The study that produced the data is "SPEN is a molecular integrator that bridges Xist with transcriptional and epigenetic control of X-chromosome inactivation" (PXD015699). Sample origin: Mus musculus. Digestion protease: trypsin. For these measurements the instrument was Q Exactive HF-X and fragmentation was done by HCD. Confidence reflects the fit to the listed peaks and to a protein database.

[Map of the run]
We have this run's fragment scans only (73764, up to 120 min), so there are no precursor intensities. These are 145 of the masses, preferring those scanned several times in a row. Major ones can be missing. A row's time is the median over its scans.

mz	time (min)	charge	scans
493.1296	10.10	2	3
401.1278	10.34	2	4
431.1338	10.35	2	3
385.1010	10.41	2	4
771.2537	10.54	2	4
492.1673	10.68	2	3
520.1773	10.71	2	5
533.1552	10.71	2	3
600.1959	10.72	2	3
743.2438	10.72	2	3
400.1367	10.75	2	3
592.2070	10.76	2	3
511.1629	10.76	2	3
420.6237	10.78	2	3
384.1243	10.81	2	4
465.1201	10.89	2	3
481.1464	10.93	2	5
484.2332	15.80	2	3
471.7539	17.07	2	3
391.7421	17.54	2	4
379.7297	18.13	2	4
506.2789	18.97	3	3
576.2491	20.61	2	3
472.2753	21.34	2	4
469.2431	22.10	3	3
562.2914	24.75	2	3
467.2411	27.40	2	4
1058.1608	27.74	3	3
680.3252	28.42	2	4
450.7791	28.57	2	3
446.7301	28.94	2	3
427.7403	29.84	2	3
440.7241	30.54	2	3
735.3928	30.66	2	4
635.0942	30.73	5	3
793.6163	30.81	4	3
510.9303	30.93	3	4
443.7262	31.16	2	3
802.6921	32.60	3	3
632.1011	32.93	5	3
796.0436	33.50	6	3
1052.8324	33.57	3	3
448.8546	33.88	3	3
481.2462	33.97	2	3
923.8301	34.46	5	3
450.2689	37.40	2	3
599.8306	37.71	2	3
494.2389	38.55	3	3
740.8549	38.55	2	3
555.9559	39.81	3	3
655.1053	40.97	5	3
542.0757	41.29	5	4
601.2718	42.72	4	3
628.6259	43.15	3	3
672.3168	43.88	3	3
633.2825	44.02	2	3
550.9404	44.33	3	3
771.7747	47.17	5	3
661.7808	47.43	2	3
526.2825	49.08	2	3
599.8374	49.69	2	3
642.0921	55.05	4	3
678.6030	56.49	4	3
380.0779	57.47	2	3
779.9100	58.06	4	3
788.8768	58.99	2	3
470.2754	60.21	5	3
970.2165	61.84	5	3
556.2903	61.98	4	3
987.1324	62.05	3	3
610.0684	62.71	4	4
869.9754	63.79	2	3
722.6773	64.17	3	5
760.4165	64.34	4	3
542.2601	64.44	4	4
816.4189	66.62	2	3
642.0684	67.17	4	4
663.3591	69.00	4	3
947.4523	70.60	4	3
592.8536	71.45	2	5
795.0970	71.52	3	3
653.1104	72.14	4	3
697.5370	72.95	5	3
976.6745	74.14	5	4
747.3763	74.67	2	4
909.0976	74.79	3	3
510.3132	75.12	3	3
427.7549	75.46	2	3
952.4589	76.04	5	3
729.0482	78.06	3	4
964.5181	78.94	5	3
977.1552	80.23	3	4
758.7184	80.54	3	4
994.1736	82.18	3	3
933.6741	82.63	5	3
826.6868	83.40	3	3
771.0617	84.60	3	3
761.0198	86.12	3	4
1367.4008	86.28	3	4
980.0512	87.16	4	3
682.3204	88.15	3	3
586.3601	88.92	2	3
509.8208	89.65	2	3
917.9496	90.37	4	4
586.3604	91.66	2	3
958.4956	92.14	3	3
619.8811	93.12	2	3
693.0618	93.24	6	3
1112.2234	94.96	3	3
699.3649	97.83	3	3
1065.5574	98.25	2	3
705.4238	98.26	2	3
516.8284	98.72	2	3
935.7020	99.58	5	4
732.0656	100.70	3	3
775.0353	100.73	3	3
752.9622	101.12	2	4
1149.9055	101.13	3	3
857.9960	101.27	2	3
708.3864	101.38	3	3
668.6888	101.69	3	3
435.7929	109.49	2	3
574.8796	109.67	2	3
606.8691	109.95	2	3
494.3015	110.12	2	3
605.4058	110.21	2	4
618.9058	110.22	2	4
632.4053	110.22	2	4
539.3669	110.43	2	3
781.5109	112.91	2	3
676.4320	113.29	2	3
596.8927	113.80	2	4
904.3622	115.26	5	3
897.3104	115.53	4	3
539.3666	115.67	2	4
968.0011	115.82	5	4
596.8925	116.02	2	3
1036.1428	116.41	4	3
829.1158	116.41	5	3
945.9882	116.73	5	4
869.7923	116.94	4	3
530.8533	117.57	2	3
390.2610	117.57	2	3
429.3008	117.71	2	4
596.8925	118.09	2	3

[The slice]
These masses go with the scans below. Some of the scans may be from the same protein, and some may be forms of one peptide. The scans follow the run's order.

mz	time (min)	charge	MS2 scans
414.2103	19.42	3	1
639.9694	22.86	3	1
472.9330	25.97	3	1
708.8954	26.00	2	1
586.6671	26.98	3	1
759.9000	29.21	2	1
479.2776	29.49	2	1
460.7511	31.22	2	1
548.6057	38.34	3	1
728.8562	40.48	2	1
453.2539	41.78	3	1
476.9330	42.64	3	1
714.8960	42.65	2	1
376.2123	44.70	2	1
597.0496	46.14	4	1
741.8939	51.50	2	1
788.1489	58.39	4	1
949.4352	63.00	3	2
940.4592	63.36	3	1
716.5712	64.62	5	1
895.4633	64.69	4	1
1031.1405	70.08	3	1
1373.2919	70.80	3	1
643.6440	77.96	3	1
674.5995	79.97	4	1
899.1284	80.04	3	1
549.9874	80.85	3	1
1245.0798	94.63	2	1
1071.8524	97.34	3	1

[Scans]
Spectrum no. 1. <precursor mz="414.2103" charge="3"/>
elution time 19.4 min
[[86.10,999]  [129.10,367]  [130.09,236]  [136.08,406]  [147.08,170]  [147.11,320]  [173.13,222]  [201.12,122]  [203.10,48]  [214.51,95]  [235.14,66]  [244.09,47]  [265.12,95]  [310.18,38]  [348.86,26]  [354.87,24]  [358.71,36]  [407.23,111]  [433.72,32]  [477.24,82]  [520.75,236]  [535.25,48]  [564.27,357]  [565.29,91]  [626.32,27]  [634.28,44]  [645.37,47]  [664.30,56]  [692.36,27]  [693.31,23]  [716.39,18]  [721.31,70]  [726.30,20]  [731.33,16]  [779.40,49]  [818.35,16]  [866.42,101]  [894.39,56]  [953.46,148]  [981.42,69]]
Peaks accounted for: 147.11 is y1 +K, 310.18 is y2 +Y, 407.23 is y3 +P, 692.36 is y5 +RE, 779.40 is y6 +S, 866.42 is y7 +S, 433.72 is y7^2, 953.46 is y8 +S, 477.24 is y8^2, 520.75 is y9^2 +S, 564.27 is y10^2 +S, 201.12 is b2 +LS, 129.10 is y1-H2O, 130.09 is y1-NH3, 147.08 is y2-NH3^2, 173.13 is a2, 86.10 is Imm-L/I, 136.08 is Imm-Y
Call: LSSSSSREPYK (secure, 99%)
Protein: YTH domain-containing protein 1 (Ythdc1, E9Q5K9)

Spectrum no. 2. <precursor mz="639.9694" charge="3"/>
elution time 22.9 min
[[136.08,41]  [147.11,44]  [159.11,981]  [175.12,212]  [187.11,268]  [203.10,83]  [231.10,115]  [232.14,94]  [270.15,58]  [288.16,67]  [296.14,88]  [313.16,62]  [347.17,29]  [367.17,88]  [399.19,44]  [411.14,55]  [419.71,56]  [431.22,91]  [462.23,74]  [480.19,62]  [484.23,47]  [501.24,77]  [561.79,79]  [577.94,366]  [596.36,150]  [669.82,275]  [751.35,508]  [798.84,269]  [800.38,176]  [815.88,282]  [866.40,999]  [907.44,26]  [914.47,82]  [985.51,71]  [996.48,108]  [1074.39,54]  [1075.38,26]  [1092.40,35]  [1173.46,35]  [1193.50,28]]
Peaks accounted for: 175.12 is y1 +R, 419.71 is y6^2, 484.23 is y7^2 +E, 669.82 is y10^2 +KNE, 751.35 is y11^2 +Y, 815.88 is y12^2 +E, 866.40 is y13^2 +T, 577.94 is y13^3, 187.11 is b2 +SV, 288.16 is b3 +T, 270.15 is b3-H2O, 399.19 is b4-H2O, 159.11 is a2, 203.10 is internal-TE-CO, 231.10 is internal-TE, 501.24 is internal-QRSE, 136.08 is Imm-Y
Call: SVTEYKNEEYQRSER (secure, 99%)
Protein: YTH domain-containing protein 1 (Ythdc1, E9Q5K9)

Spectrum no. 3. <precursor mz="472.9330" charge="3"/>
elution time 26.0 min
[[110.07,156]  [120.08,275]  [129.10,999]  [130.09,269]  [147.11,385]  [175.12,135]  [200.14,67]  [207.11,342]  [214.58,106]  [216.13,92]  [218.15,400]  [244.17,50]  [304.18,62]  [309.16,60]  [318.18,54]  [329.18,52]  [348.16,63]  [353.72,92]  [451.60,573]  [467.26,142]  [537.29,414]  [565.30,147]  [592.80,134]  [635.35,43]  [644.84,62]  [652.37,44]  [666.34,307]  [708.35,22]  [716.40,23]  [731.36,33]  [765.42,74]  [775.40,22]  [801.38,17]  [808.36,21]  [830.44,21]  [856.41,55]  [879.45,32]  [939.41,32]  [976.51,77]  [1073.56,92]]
Peaks accounted for: 147.11 is y1 +K, 218.15 is y2 +A, 565.30 is y5 +AFE, 666.34 is y6 +T, 765.42 is y7 +V, 879.45 is y8 +N, 976.51 is y9 +P, 1073.56 is y10 +P, 537.29 is y10^2, 644.84 is y12^2 +SK, 216.13 is b2 +KS, 652.37 is b6, 129.10 is y1-H2O, 130.09 is y1-NH3, 200.14 is y2-H2O, 329.18 is y3-H2O, 635.35 is b6-NH3, 318.18 is b6-NH3^2, 467.26 is parent-NH3^3, 309.16 is internal-PPN, 348.16 is internal-AFE, 120.08 is Imm-F
Call: KSKPPNVTAFEAK (secure, 99%)
Protein: Sal-like protein 1 (Sall1, Q9ER74)

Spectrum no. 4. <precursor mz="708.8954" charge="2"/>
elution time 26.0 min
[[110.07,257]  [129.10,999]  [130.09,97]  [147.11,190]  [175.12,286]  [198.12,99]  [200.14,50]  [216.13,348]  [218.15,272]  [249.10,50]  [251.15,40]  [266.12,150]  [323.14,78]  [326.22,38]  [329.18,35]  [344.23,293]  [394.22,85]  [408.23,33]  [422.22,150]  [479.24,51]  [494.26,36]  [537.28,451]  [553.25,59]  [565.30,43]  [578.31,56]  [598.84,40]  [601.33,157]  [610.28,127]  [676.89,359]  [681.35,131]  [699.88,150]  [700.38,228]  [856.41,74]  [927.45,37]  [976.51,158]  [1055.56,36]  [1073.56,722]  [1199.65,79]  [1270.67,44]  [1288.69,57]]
The same neutral mass as scan 3, in a different charge state and at about the same time. The peaks in common include that scan's b2, y1, y2, y5, y9, y10 and y10^2.
Peaks accounted for: 147.11 is y1 +K, 218.15 is y2 +A, 494.26 is y4 +FE, 565.30 is y5 +A, 976.51 is y9, 1073.56 is y10 +P, 537.28 is y10^2, 601.33 is y11^2 +K, 1288.69 is y12 +S, 216.13 is b2 +KS, 344.23 is b3 +K, 1199.65 is b11, 1270.67 is b12 +A, 129.10 is y1-H2O, 130.09 is y1-NH3, 200.14 is y2-H2O, 329.18 is y3-H2O, 1055.56 is y10-H2O, 198.12 is b2-H2O, 326.22 is b3-H2O, 700.38 is parent-NH3^2, 408.23 is internal-PPNV
Call: KSKPPNVTAFEAK (secure, 99%)
Protein: Sal-like protein 1 (Sall1, Q9ER74)

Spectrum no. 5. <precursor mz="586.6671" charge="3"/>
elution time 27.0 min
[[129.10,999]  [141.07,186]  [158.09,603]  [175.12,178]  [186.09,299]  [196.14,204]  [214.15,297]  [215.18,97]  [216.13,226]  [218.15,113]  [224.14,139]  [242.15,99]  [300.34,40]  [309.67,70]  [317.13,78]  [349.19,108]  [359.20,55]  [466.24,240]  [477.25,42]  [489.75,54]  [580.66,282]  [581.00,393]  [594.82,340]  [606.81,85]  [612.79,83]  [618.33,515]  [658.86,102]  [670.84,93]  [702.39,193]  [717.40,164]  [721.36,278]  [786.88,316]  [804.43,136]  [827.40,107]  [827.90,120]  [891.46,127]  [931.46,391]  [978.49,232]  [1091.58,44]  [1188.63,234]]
Peaks accounted for: 175.12 is y1 +R, 618.33 is y5, 309.67 is y5^2, 717.40 is y6 +V, 359.20 is y6^2, 804.43 is y7 +S, 891.46 is y8 +S, 978.49 is y9 +S, 489.75 is y9^2, 1091.58 is y10 +L, 1188.63 is y11 +P, 594.82 is y11^2, 658.86 is y12^2 +K, 702.39 is y13^2 +S, 242.15 is b2 +QL, 158.09 is y1-NH3, 224.14 is b2-H2O, 214.15 is a2, 580.66 is parent-H2O^3, 581.00 is parent-NH3^3, 216.13 is internal-SK
Call: QLISKPLSSSVSNNKR (secure, 99%)
Protein: YTH domain-containing protein 1 (Ythdc1, E9Q5K9)

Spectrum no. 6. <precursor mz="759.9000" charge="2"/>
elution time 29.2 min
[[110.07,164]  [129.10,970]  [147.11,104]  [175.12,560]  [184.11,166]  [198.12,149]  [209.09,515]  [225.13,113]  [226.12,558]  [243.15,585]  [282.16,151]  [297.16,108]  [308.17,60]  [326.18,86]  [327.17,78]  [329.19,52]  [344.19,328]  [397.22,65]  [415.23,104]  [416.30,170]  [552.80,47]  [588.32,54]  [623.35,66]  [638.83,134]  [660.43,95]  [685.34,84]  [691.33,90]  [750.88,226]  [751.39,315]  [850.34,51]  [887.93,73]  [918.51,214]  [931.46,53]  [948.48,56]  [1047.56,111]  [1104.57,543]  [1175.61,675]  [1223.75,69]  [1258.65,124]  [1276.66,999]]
Peaks accounted for: 175.12 is y1 +R, 416.30 is y3 +KI, 660.43 is y5 +MI, 918.51 is y7 +EE, 1047.56 is y8 +E, 1104.57 is y9 +G, 552.80 is y9^2, 1175.61 is y10 +A, 588.32 is y10^2, 1276.66 is y11 +T, 638.83 is y11^2, 243.15 is b2 +NK, 344.19 is b3 +T, 415.23 is b4 +A, 1258.65 is y11-H2O, 225.13 is b2-H2O, 226.12 is b2-NH3, 326.18 is b3-H2O, 327.17 is b3-NH3, 397.22 is b4-H2O, 751.39 is parent-NH3^2
Call: NKTAGEEEMIKIR (secure, 99%)
Protein: Protein FRG1 (Frg1, P97376)

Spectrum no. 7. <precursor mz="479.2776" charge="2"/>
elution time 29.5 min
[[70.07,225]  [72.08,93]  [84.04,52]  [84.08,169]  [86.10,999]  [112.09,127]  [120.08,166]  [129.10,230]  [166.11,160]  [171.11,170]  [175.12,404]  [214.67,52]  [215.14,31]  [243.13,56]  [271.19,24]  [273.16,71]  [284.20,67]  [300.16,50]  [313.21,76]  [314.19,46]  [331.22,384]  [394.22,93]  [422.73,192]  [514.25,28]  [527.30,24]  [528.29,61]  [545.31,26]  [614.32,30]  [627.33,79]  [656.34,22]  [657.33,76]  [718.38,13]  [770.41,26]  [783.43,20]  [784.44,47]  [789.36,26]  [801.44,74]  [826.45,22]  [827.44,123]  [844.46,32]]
Peaks accounted for: 175.12 is y1 +R, 331.22 is y2 +R, 545.31 is y4 +VD, 273.16 is y4^2, 394.22 is y6^2 +LE, 844.46 is y7 +G, 422.73 is y7^2, 171.11 is b2 +IG, 284.20 is b3 +L, 627.33 is b6 +EVD, 783.43 is b7 +R, 313.21 is y2-H2O, 314.19 is y2-NH3, 527.30 is y4-H2O, 528.29 is y4-NH3, 656.34 is y5-H2O, 657.33 is y5-NH3, 770.41 is y6-NH3, 826.45 is y7-H2O, 827.44 is y7-NH3, 215.14 is internal-LE-CO, 243.13 is internal-LE, 300.16 is internal-GLE, 72.08 is Imm-V, 84.04 is Imm-E-H2O, 86.10 is Imm-L/I, 112.09 is Imm-R-NH3
Call: IGLEVDRR (secure, 99%)
Protein: YTH domain-containing protein 1 (Ythdc1, E9Q5K9)

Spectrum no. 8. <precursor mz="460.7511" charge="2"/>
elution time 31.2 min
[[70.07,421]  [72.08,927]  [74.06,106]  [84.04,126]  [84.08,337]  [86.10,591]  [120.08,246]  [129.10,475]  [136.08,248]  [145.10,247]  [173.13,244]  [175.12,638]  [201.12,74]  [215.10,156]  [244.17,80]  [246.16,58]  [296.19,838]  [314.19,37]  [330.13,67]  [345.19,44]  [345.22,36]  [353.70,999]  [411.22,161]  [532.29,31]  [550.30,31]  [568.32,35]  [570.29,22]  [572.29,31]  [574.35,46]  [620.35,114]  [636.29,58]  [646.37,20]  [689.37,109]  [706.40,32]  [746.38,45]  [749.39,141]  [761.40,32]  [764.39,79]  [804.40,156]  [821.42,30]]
Peaks accounted for: 175.12 is y1 +R, 296.19 is y4^2 +FLR, 706.40 is y5 +D, 353.70 is y5^2, 821.42 is y6 +D, 411.22 is y6^2, 215.10 is b2 +VD, 330.13 is b3 +D, 746.38 is b6 +FLR, 314.19 is y2-NH3, 574.35 is y4-NH3, 689.37 is y5-NH3, 345.19 is y5-NH3^2, 804.40 is y6-NH3, 532.29 is internal-DFLR, 72.08 is Imm-V, 86.10 is Imm-L/I, 120.08 is Imm-F
Call: VDDFLRR (uncertain, 45%)
Protein: YTH domain-containing protein 1 (Ythdc1, E9Q5K9), if the peptide is right

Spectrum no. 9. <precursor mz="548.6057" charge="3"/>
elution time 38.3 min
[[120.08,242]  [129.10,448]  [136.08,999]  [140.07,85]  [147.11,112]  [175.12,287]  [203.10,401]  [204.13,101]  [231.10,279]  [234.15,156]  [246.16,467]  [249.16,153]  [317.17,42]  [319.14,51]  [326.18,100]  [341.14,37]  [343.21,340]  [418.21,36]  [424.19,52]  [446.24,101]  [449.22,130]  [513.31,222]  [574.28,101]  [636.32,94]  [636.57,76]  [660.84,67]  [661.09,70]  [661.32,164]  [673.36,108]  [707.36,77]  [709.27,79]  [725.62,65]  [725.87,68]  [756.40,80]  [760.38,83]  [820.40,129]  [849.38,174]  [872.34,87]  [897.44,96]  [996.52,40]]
Peaks accounted for: 147.11 is y1 +K, 234.15 is y2 +S, 574.28 is y5 +PQD, 661.32 is y6 +S, 760.38 is y7 +V, 897.44 is y8 +H, 449.22 is y8^2, 996.52 is y9 +V, 707.36 is y13^2, 231.10 is b2 +TE, 129.10 is y1-H2O, 203.10 is a2, 319.14 is internal-NGF, 341.14 is internal-PQD, 418.21 is internal-VNGF, 120.08 is Imm-F
Call: TEVNGFVHVSPQDSK (secure, 99%)
Protein: Sal-like protein 1 (Sall1, Q9ER74)
Probably mixed in: YIM(+15.99)LNPSSR, 2+, precursor 548.78. Ions: 175.12 is y1, 424.19 is b3, 446.24 is y4, 673.36 is y6, 820.40 is y7

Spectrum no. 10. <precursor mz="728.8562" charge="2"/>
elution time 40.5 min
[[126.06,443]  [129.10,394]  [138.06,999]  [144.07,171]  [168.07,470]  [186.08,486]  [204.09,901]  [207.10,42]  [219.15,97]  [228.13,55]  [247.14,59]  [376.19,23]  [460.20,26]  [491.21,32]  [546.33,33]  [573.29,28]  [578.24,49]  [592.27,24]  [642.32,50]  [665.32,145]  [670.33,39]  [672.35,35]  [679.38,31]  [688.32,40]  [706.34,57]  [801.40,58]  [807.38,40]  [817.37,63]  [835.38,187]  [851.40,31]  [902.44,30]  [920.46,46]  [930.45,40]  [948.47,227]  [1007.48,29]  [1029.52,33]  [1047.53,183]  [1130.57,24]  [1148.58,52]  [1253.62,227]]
Peaks accounted for: 207.10 is y2 +TS, 1007.48 is y9, 247.14 is b2 +FV, 376.19 is b3 +E, 491.21 is b4 +D, 578.24 is b5 +S, 706.34 is b6 +K, 835.38 is b7 +E, 948.47 is b8 +I, 1047.53 is b9 +V, 1148.58 is b10 +T, 817.37 is b7-H2O, 930.45 is b8-H2O, 1029.52 is b9-H2O, 1130.57 is b10-H2O, 219.15 is a2, 807.38 is a7, 138.06 is HexNAc fragment, 144.07 is HexNAc fragment, 168.07 is HexNAc-2H2O, 186.08 is HexNAc-H2O, 204.09 is HexNAc, 1253.62 is Y0, 460.20 is internal-EDSK
Call: FVEDSKEIVTS with O-linked sugar of composition HexNAc1 (+203.079 Da) (unlocalised) (probable, 90%)
Protein: Sal-like protein 1 (Sall1, Q9ER74)

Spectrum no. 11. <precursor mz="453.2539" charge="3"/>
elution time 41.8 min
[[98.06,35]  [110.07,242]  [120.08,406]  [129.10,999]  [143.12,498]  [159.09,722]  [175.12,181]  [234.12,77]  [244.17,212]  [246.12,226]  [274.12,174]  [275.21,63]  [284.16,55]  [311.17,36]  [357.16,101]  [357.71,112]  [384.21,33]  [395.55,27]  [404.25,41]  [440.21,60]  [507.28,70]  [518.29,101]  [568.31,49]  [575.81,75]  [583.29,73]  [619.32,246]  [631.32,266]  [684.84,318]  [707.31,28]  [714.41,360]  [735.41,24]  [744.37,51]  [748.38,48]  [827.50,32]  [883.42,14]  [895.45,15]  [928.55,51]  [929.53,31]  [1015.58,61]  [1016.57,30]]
Peaks accounted for: 275.21 is y2 +KK, 404.25 is y3 +E, 518.29 is y4 +N, 714.41 is y6 +PV, 357.71 is y6^2, 827.50 is y7 +L, 928.55 is y8 +T, 1015.58 is y9 +S, 129.10 is a2, 246.12 is internal-WS-CO, 274.12 is internal-WS, 311.17 is internal-PVN, 440.21 is internal-PVNE, 568.31 is internal-PVNEK, 159.09 is Imm-W
Call: GVWSTLPVNEKK (secure, 99%)
Protein: YTH domain-containing protein 1 (Ythdc1, E9Q5K9)

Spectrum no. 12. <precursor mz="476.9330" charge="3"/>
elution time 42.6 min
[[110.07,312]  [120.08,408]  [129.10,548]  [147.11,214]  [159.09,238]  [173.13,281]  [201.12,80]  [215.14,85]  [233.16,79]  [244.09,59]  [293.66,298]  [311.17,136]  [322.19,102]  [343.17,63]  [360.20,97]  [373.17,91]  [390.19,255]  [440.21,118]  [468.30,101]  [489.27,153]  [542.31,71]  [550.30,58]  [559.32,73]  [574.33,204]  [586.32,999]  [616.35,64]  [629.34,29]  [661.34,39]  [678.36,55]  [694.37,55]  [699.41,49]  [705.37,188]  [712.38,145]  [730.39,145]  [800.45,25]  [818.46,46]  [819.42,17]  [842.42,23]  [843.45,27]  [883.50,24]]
Peaks accounted for: 147.11 is y1 +K, 390.19 is y3 +NE, 489.27 is y4 +V, 586.32 is y5 +P, 293.66 is y5^2, 699.41 is y6 +L, 800.45 is y7 +T, 542.31 is b5, 629.34 is b6 +S, 730.39 is b7 +T, 129.10 is y1-H2O, 373.17 is y3-NH3, 120.08 is b3-H2O^2, 712.38 is b7-H2O, 215.14 is internal-TL, 244.09 is internal-NE, 311.17 is internal-PVN, 343.17 is internal-GVW, 440.21 is internal-PVNE, 159.09 is Imm-W
Call: AKGVWSTLPVNEK (secure, 99%)
Protein: YTH domain-containing protein 1 (Ythdc1, E9Q5K9)

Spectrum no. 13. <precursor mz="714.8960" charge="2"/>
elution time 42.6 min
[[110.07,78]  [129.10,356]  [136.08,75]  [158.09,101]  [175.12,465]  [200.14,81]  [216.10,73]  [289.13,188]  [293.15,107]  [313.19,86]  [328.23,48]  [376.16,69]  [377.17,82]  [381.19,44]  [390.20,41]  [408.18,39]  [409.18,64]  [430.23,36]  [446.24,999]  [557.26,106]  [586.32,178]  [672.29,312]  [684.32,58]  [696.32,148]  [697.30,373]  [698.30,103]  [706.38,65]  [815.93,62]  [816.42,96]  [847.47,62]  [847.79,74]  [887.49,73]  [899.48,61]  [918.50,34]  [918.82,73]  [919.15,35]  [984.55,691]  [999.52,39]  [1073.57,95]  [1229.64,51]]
Peaks accounted for: 390.20 is y3 +NEK, 586.32 is y5 +PV, 887.49 is y8 +STL, 1073.57 is y9 +W, 1229.64 is y11 +GV, 200.14 is b2 +AK, 129.10 is y1-H2O, 706.38 is parent-NH3^2
Call: AKGVWSTLPVNEK (probable, 90%)
Protein: YTH domain-containing protein 1 (Ythdc1, E9Q5K9)

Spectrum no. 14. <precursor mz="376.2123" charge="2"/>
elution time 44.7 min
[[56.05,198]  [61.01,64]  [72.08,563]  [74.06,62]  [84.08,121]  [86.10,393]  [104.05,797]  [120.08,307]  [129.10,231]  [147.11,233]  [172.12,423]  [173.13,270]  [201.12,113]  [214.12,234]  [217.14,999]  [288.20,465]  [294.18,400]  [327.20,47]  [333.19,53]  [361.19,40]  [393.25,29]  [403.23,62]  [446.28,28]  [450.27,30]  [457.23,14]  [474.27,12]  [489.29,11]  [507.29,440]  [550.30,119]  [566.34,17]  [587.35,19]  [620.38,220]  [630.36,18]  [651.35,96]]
Peaks accounted for: 147.11 is y1 +K, 294.18 is y2 +F, 393.25 is y3 +V, 450.27 is y4 +G, 507.29 is y5 +G, 620.38 is y6 +L, 129.10 is y1-H2O, 217.14 is a2, 214.12 is internal-GGV, 327.20 is internal-LGGV, 361.19 is internal-GGVF, 72.08 is Imm-V, 84.08 is Imm-K-NH3, 86.10 is Imm-L/I, 104.05 is Imm-M, 120.08 is Imm-F
Call: MLGGVFK (secure, 99%)
Protein: YTH domain-containing protein 1 (Ythdc1, E9Q5K9)

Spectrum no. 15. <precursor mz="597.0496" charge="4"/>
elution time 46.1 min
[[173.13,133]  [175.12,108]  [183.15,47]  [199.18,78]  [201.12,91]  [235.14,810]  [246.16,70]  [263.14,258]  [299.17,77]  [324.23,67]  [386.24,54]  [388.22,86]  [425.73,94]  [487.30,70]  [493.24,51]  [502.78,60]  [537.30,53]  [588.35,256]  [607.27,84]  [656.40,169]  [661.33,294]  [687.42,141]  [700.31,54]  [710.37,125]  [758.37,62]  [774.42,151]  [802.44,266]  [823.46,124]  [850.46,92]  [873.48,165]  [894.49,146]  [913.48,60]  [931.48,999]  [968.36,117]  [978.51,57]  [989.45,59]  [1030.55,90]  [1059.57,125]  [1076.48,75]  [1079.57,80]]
Peaks accounted for: 493.24 is y5, 661.33 is y7 +PA, 774.42 is y8 +L, 1059.57 is y10 +WV, 201.12 is b2 +LS, 1076.48 is b11, 173.13 is a2
Call: LSSESHHGGSPIHWVLPAGMSAK (probable, 90%)
Protein: YTH domain-containing protein 1 (Ythdc1, E9Q5K9)
Probably mixed in: YVEDVTNVVR, 2+, precursor 597.31. Ions: 175.12 is y1, 263.14 is b2, 487.30 is y4, 588.35 is y5, 687.42 is y6, 802.44 is y7, 931.48 is y8, 1030.55 is y9

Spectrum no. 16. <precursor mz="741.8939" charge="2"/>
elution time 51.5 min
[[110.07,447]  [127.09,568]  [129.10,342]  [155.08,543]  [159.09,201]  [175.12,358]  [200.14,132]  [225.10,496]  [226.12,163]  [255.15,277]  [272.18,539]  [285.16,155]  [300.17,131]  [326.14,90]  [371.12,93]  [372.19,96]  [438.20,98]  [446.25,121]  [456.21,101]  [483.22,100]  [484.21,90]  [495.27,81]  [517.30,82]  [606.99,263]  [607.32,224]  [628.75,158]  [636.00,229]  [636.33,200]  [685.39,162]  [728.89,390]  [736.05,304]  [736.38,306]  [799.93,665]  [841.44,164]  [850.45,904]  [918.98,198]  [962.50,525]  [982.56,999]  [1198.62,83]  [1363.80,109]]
Peaks accounted for: 517.30 is y5, 982.56 is y10, 1198.62 is y12 +SE, 285.16 is b3 +LGN, 372.19 is b4 +S, 129.10 is y1-H2O, 483.22 is b5-H2O, 484.21 is b5-NH3
Call: LGNSEPSAPLAGLEK (probable, 90%)
Protein: Sal-like protein 1 (Sall1, Q9ER74)

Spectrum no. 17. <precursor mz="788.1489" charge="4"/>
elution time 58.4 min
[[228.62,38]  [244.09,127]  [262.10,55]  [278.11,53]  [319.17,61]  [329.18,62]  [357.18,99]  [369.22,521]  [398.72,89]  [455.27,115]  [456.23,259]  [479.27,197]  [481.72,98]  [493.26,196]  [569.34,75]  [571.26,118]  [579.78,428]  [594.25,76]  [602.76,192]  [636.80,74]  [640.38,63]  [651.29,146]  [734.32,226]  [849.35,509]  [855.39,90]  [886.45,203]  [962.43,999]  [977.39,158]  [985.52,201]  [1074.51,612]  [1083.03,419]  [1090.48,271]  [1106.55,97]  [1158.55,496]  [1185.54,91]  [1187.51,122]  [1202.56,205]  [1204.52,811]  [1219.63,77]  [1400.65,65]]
Peaks accounted for: 1106.55 is y10, 1219.63 is y11 +L, 1083.03 is y20^2, 985.52 is b9, 493.26 is b9^2, 329.18 is b9^3, 1074.51 is y20-NH3^2
Call: VGRKDGQMLPGEDEPLHALVTANTMENVK (uncertain, 60%)
Protein: Splicing factor 1 (Sf1, Q64213), if the peptide is right
Probably mixed in: SSSLQGMDMASLPPR, 2+, precursor 788.88. Ions: 262.10 is b3, 369.22 is y3, 569.34 is y5, 640.38 is y6, 886.45 is y8, 1202.56 is y11

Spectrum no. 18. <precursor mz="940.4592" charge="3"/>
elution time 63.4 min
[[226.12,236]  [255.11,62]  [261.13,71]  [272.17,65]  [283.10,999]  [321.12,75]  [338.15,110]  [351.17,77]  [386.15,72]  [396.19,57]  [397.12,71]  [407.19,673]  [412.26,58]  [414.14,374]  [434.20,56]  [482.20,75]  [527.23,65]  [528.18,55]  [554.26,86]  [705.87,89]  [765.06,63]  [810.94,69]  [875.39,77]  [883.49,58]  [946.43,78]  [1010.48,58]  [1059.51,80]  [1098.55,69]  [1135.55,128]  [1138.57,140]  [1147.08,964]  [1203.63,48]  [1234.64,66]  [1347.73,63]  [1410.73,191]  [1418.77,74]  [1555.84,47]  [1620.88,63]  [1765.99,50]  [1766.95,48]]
Peaks accounted for: 1234.64 is y11, 1347.73 is y12 +L, 1418.77 is y13 +A, 1555.84 is y14 +H, 1765.99 is y16 +PL, 883.49 is y16^2, 1098.55 is y20^2, 1147.08 is y21^2 +P, 1203.63 is y22^2 +L, 283.10 is b3 +D(-18.01)GQ, 414.14 is b4 +M, 527.23 is b5 +L, 1138.57 is y21-NH3^2, 397.12 is b4-NH3, 255.11 is a3, 386.15 is a4
Call: D(-18.01)GQMLPGEDEPLHALVTANTMENVKK (uncertain, 40%)
Protein: Splicing factor 1 (Sf1, Q64213), if the peptide is right

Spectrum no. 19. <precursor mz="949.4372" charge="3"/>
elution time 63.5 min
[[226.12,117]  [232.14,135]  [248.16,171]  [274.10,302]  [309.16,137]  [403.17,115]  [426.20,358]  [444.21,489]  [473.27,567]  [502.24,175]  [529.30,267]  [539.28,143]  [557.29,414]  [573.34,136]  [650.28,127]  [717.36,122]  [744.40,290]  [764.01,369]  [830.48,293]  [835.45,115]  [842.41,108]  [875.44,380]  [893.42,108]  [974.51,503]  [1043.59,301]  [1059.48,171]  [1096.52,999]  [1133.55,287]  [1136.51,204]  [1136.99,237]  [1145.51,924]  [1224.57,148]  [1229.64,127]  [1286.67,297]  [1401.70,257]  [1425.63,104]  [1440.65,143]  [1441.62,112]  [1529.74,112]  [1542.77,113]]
Peaks accounted for: 1133.55 is y10, 1145.51 is y20^2, 274.10 is b3 +TGD, 444.21 is b5 +LG, 557.29 is b6 +I, 403.17 is y4-NH3, 1542.77 is y14-H3PO4, 1096.52 is y20-H3PO4^2, 1136.51 is y20-H2O^2, 1136.99 is y20-NH3^2, 426.20 is b5-H2O, 539.28 is b6-H2O, 1529.74 is b15-NH3, 529.30 is a6, 309.16 is internal-PPN, 650.28 is internal-PPNPED
Call: TGDLGIPPNPEDRSPS(+79.97)PEPIYNSEGK (outside chance, 30%); TGDLGIPPNPEDRS(+79.97)PSPEPIYNSEGK (outside chance, 25%)
The peaks do not settle the modification site.
Protein: Splicing factor 1 (Sf1, Q64213), if the peptide is right

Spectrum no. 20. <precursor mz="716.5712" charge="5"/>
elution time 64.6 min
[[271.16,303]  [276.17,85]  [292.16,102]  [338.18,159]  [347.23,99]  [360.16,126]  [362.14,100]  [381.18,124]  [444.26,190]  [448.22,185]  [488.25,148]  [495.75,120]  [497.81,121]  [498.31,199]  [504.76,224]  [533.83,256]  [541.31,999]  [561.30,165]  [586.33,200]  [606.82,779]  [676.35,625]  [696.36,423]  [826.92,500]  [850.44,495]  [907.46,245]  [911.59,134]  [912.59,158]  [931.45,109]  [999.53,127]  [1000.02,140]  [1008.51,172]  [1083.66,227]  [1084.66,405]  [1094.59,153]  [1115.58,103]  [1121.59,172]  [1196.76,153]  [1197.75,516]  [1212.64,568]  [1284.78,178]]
Peaks accounted for: 444.26 is y4, 541.31 is y5 +P, 271.16 is y5^2, 1115.58 is y10, 1212.64 is y11 +P, 606.82 is y11^2, 850.44 is y15^2, 907.46 is y16^2 +N, 999.53 is y18^2 +AL, 448.22 is b7^2, 1008.51 is b8 +L, 504.76 is b8^2, 1121.59 is b9 +I, 561.30 is b9^2, 676.35 is b11^2 +TE, 826.92 is b14^2 +MVA, 495.75 is b8-H2O^2, 276.17 is internal-FK, 292.16 is internal-YK, 360.16 is internal-EMV, 362.14 is internal-TEM, 381.18 is internal-PPAD, 488.25 is internal-PDFK
Call: LEEERHTLITEMVALNPDFKPPADYKPPATR (probable, 90%)
Protein: Splicing factor 1 (Sf1, Q64213)

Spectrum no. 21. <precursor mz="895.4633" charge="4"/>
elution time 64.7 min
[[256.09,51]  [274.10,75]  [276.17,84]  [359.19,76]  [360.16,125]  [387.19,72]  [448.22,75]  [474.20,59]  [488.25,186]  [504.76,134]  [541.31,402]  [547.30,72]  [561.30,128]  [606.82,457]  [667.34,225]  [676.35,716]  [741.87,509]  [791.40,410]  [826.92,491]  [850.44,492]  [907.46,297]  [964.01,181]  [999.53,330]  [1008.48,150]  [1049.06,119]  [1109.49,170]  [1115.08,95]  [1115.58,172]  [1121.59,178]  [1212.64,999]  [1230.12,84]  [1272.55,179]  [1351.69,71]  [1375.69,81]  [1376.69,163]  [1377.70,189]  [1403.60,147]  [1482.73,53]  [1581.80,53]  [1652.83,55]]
The same neutral mass as scan 20, in a different charge state and at about the same time. The peaks in common include scan 20's b14^2, y5, y10, y11, y11^2, y15^2, y16^2 and y18^2.
Peaks accounted for: 276.17 is y2 +TR, 541.31 is y5 +PPA, 1115.58 is y10, 1212.64 is y11 +P, 606.82 is y11^2, 850.44 is y15^2, 907.46 is y16^2 +N, 964.01 is y17^2 +L, 999.53 is y18^2 +A, 1049.06 is y19^2 +V, 448.22 is b7^2, 504.76 is b8^2 +L, 1121.59 is b9 +I, 561.30 is b9^2, 1351.69 is b11 +TE, 676.35 is b11^2, 1482.73 is b12 +M, 741.87 is b12^2, 1581.80 is b13 +V, 791.40 is b13^2, 1652.83 is b14 +A, 826.92 is b14^2, 667.34 is b11-H2O^2, 360.16 is internal-EMV, 474.20 is internal-NPDF, 488.25 is internal-PDFK
Call: LEEERHTLITEMVALNPDFKPPADYKPPATR (probable, 90%)
Protein: Splicing factor 1 (Sf1, Q64213)

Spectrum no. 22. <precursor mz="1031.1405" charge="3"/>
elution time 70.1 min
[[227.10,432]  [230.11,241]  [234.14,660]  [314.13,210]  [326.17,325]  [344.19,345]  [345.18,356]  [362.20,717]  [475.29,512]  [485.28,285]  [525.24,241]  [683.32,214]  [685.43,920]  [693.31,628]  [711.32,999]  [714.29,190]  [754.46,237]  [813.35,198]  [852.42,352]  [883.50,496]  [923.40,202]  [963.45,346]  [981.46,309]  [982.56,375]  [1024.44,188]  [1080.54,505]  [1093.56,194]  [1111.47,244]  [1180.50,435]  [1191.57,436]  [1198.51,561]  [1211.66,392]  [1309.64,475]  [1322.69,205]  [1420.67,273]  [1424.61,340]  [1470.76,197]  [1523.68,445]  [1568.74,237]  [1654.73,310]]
Peaks accounted for: no assignments
Call: not identified

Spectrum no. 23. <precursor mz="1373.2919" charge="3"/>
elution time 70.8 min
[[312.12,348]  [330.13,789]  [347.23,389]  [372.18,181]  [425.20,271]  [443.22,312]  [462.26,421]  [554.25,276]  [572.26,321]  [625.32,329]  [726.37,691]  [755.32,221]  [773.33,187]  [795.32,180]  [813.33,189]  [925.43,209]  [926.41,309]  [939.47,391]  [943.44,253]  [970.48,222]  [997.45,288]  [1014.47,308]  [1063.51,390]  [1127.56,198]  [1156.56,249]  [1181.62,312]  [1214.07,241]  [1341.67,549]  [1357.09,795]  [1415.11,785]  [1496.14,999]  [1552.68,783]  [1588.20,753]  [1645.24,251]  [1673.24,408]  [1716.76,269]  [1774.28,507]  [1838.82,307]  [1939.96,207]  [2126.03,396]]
Peaks accounted for: 347.23 is y3 +LSK, 462.26 is y4 +D, 625.32 is y5 +Y, 726.37 is y6 +T, 939.47 is y8 +NV, 1181.62 is y10 +NK, 1939.96 is y17, 970.48 is y17^2, 2126.03 is y19 +GE, 1063.51 is y19^2, 1156.56 is y21^2 +AD, 1214.07 is y22^2 +D, 1357.09 is y25^2 +GND, 1496.14 is y27^2 +YD, 1552.68 is y28^2 +L, 1588.20 is y29^2 +A, 1673.24 is y31^2 +GL, 1716.76 is y32^2 +S, 330.13 is b3 +EAE, 443.22 is b4 +L, 572.26 is b5 +E, 773.33 is b7 +NS, 943.44 is b9 +GL, 1014.47 is b10 +A, 1127.56 is b11 +L, 312.12 is b3-H2O, 425.20 is b4-H2O, 554.25 is b5-H2O, 755.32 is b7-H2O, 813.33 is b8-NH3, 925.43 is b9-H2O, 926.41 is b9-NH3, 997.45 is b10-NH3
Call: EAELENSGLALYDGNDDADGETETGEIQNKNVTYDLSK (secure, 99%)
Protein: Zinc finger CCHC domain-containing protein 8 (Zcchc8, Q9CYA6)

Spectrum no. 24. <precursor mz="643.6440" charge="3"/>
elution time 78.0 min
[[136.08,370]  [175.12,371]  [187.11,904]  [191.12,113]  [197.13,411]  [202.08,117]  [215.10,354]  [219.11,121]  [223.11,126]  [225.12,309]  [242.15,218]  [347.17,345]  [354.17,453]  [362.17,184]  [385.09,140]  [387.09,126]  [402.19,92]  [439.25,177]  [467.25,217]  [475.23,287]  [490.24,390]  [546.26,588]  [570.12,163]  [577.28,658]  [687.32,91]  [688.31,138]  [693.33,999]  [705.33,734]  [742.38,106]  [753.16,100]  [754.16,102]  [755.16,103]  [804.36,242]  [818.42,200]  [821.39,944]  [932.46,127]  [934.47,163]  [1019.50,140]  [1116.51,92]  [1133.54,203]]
Peaks accounted for: 175.12 is y1 +R, 490.24 is y4 +PSM, 577.28 is y5 +S, 705.33 is y6 +Q, 818.42 is y7 +I, 932.46 is y8 +N, 1019.50 is y9 +S, 1133.54 is y10 +N, 215.10 is b2 +DV, 362.17 is b3 +F, 687.32 is y6-H2O, 688.31 is y6-NH3, 1116.51 is y10-NH3, 187.11 is a2, 191.12 is internal-FA-CO, 202.08 is internal-NS, 219.11 is internal-FA, 242.15 is internal-IQ, 136.08 is Imm-Y
Call: DVFASYLNSNIQSPSMR (secure, 99%)
Protein: Zinc finger CCHC domain-containing protein 8 (Zcchc8, Q9CYA6)

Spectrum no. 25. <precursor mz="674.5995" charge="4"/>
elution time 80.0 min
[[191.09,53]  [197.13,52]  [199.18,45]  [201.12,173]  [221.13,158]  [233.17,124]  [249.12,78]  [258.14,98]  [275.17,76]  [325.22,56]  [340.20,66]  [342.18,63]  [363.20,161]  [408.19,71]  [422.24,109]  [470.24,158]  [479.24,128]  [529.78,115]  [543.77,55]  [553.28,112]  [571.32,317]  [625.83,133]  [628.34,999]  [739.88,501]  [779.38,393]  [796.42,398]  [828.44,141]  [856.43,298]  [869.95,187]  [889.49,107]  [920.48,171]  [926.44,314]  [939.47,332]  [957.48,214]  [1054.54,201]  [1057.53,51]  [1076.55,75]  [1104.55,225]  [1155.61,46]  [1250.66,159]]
Peaks accounted for: 275.17 is y2 +QK, 422.24 is y3 +F, 553.28 is y4 +M, 779.38 is y6 +PE, 926.44 is y7 +F, 1054.54 is y8 +K, 1250.66 is y10 +PV, 625.83 is y10^2, 739.88 is y13^2 +GGN, 796.42 is y14^2 +L, 869.95 is y15^2 +F, 920.48 is y16^2 +T, 571.32 is b5, 628.34 is b6 +G, 363.20 is b7^2 +P, 856.43 is b8 +M, 957.48 is b9 +T, 479.24 is b9^2, 1104.55 is b10 +F, 258.14 is y2-NH3, 340.20 is b3-NH3, 939.47 is b9-H2O, 470.24 is b9-H2O^2, 543.77 is b10-H2O^2, 828.44 is a8, 197.13 is internal-PV, 201.12 is internal-LS, 221.13 is internal-TF-CO, 249.12 is internal-TF, 325.22 is internal-PVK, 342.18 is internal-LGGN
Call: RLSVDGPMTFLGGNPVKFPEMFQK (secure, 99%)
Protein: Sal-like protein 1 (Sall1, Q9ER74)

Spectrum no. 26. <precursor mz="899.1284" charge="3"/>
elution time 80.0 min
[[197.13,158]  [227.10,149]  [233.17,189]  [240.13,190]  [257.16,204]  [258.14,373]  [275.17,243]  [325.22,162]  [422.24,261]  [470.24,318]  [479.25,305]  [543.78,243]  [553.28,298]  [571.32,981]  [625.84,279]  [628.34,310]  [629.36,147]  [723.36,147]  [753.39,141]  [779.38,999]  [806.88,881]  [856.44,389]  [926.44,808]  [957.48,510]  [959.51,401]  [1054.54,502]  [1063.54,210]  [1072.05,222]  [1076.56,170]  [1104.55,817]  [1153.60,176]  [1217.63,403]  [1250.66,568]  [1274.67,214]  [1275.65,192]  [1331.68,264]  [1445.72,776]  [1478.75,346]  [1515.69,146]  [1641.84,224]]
Same neutral mass as scan 25, at another charge and at about the same time. Shared peaks include scan 25's y2, y3, y4, y6, y7, y8, y10 and y10^2.
Peaks accounted for: 275.17 is y2 +QK, 422.24 is y3 +F, 553.28 is y4 +M, 779.38 is y6 +PE, 926.44 is y7 +F, 1054.54 is y8 +K, 1153.60 is y9 +V, 1250.66 is y10 +P, 625.84 is y10^2, 1478.75 is y13 +GGN, 571.32 is b5, 628.34 is b6 +G, 856.44 is b8 +PM, 957.48 is b9 +T, 479.25 is b9^2, 1104.55 is b10 +F, 1217.63 is b11 +L, 1274.67 is b12 +G, 1331.68 is b13 +G, 1445.72 is b14 +N, 723.36 is b14^2, 1641.84 is b16 +PV, 1072.05 is b20^2, 257.16 is y2-H2O, 258.14 is y2-NH3, 470.24 is b9-H2O^2, 543.78 is b10-H2O^2, 1063.54 is b20-NH3^2, 1076.56 is a10, 197.13 is internal-PV, 227.10 is internal-PE, 325.22 is internal-PVK
Call: RLSVDGPMTFLGGNPVKFPEMFQK (secure, 99%)
Protein: Sal-like protein 1 (Sall1, Q9ER74)

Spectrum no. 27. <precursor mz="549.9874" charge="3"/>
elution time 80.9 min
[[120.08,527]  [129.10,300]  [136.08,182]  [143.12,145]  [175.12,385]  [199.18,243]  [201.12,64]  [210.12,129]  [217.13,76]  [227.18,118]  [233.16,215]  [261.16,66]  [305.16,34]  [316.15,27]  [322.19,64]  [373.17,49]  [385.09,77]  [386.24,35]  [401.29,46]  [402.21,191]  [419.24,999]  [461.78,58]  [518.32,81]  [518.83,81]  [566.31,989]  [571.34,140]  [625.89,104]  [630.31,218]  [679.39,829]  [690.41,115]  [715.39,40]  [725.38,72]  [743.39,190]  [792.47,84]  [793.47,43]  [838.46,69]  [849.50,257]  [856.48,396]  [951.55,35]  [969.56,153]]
Peaks accounted for: 175.12 is y1 +R, 322.19 is y2 +F, 419.24 is y3 +P, 210.12 is y3^2, 566.31 is y4 +F, 679.39 is y5 +L, 792.47 is y6 +I, 849.50 is y7 +G, 227.18 is b2 +II, 856.48 is b8, 969.56 is b9 +I, 305.16 is y2-NH3, 402.21 is y3-NH3, 838.46 is b8-H2O, 951.55 is b9-H2O, 199.18 is a2, 201.12 is internal-SL, 233.16 is internal-LF-CO, 261.16 is internal-LF, 316.15 is internal-DSL, 373.17 is internal-KED, 120.08 is Imm-F
Call: IIKEDSLGILFPFR (secure, 99%)
Protein: Sal-like protein 1 (Sall1, Q9ER74)

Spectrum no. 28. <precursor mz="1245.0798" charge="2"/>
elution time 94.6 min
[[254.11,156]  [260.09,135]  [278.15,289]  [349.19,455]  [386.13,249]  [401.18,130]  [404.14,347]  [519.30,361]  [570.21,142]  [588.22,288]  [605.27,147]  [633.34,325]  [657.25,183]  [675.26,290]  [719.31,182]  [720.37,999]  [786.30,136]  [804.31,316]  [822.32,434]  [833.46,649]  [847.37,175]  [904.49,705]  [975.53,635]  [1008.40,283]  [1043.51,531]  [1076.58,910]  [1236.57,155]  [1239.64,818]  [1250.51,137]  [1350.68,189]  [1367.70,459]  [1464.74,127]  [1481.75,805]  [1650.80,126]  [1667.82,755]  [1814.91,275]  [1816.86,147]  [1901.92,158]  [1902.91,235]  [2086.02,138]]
Peaks accounted for: 278.15 is y2 +MK, 349.19 is y3 +A, 519.30 is y5 +GL, 633.34 is y6 +N, 720.37 is y7 +S, 833.46 is y8 +L, 904.49 is y9 +A, 975.53 is y10 +A, 1076.58 is y11 +T, 1239.64 is y12 +Y, 1367.70 is y13 +Q, 1481.75 is y14 +N, 1667.82 is y15 +W, 1814.91 is y16 +F, 1901.92 is y17 +S, 2086.02 is y19 +PS, 1043.51 is y19^2, 404.14 is b5, 588.22 is b7 +PS, 675.26 is b8 +S, 822.32 is b9 +F, 1008.40 is b10 +W, 1250.51 is b12 +NQ, 1350.68 is y13-NH3, 1650.80 is y15-NH3, 386.13 is b5-H2O, 570.21 is b7-H2O, 657.25 is b8-H2O, 804.31 is b9-H2O, 1236.57 is parent-NH3^2, 260.09 is internal-SGD, 605.27 is internal-PSSFW, 719.31 is internal-PSSFWN, 1902.91 is y17 M+1
Call: SGSGDPSSFWNQYTAALSNGLAMK (secure, 99%)
Protein: Sal-like protein 1 (Sall1, Q9ER74)

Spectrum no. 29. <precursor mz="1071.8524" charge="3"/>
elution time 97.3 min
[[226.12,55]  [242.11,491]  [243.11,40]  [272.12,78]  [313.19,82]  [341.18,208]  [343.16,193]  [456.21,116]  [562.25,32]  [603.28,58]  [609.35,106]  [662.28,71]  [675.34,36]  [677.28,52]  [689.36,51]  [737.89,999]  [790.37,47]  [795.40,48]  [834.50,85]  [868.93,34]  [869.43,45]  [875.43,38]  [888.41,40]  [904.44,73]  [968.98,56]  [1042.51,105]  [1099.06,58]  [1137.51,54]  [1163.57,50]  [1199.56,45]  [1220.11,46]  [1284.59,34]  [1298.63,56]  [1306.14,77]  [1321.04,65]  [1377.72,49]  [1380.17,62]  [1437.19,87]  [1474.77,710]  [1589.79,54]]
Peaks accounted for: 609.35 is y5, 834.50 is y7 +PK, 1377.72 is y12, 689.36 is y12^2, 1474.77 is y13 +P, 737.89 is y13^2, 1589.79 is y14 +D, 795.40 is y14^2, 868.93 is y15^2 +F, 968.98 is y17^2 +EA, 1042.51 is y18^2 +F, 1099.06 is y19^2 +L, 1163.57 is y20^2 +E, 1220.11 is y21^2 +L, 1306.14 is y23^2 +GD, 1437.19 is y25^2 +DF, 242.11 is b3 +(+42.01)-AAG, 341.18 is b4 +V, 456.21 is b5 +D, 603.28 is b6 +F, 888.41 is b9 +GDL, 313.19 is a4, 272.12 is internal-GVD, 343.16 is internal-AGVD, 869.43 is y15^2 M+1
Call: (+42.01)-AAGVDFGDLELFEAFDPPEESTPKPVHTR (secure, 99%)
Protein: Zinc finger CCHC domain-containing protein 8 (Zcchc8, Q9CYA6)

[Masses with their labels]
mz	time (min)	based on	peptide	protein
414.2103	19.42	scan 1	LSSSSSREPYK	Ythdc1
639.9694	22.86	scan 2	SVTEYKNEEYQRSER	Ythdc1
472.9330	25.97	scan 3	KSKPPNVTAFEAK	Sall1
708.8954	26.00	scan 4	KSKPPNVTAFEAK	Sall1
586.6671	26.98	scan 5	QLISKPLSSSVSNNKR	Ythdc1
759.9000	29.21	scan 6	NKTAGEEEMIKIR	Frg1
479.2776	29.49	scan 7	IGLEVDRR	Ythdc1
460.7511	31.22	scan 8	VDDFLRR (only a guess)	Ythdc1, if the peptide is right
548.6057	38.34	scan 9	TEVNGFVHVSPQDSK	Sall1
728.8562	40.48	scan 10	FVEDSKEIVTS with O-linked sugar of composition HexNAc1 (+203.079 Da) (unlocalised)	Sall1
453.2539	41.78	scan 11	GVWSTLPVNEKK	Ythdc1
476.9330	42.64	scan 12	AKGVWSTLPVNEK	Ythdc1
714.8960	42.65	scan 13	AKGVWSTLPVNEK	Ythdc1
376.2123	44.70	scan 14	MLGGVFK	Ythdc1
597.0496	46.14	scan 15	LSSESHHGGSPIHWVLPAGMSAK	Ythdc1
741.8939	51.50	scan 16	LGNSEPSAPLAGLEK	Sall1
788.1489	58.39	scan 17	VGRKDGQMLPGEDEPLHALVTANTMENVK (uncertain)	Sf1, if the peptide is right
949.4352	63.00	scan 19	TGDLGIPPNPEDRSPS(+79.97)PEPIYNSEGK (only a guess)	Sf1, if the peptide is right
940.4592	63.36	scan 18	D(-18.01)GQMLPGEDEPLHALVTANTMENVKK (only a guess)	Sf1, if the peptide is right
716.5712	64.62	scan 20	LEEERHTLITEMVALNPDFKPPADYKPPATR	Sf1
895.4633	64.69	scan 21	LEEERHTLITEMVALNPDFKPPADYKPPATR	Sf1
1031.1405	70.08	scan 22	not assigned	-
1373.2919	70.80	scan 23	EAELENSGLALYDGNDDADGETETGEIQNKNVTYDLSK	Zcchc8
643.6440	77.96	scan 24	DVFASYLNSNIQSPSMR	Zcchc8
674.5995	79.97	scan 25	RLSVDGPMTFLGGNPVKFPEMFQK	Sall1
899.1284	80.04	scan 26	RLSVDGPMTFLGGNPVKFPEMFQK	Sall1
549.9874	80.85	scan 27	IIKEDSLGILFPFR	Sall1
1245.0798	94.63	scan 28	SGSGDPSSFWNQYTAALSNGLAMK	Sall1
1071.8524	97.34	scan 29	(+42.01)-AAGVDFGDLELFEAFDPPEESTPKPVHTR	Zcchc8

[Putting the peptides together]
- Scans 1, 2, 5, 7, 11, 12, 13, 14 and 15: 8 peptides of YTH domain-containing protein 1 (Ythdc1, E9Q5K9). These scans cover residues 68-83, 91-105, 117-127, 155-162, 374-387 and 416-445 of its 736 residues. Scan 8 may belong here too.
- Scans 3, 4, 9, 10, 16, 25, 26, 27 and 28: 7 peptides of Sal-like protein 1 (Sall1, Q9ER74). These scans cover residues 428-440, 979-992, 1086-1100, 1195-1218, 1224-1247, 1283-1297 and 1312-1322 of its 1322 residues.
- Scans 23, 24 and 29: 3 peptides of Zinc finger CCHC domain-containing protein 8 (Zcchc8, Q9CYA6). These scans cover residues 2-30, 328-365 and 399-415 of its 709 residues.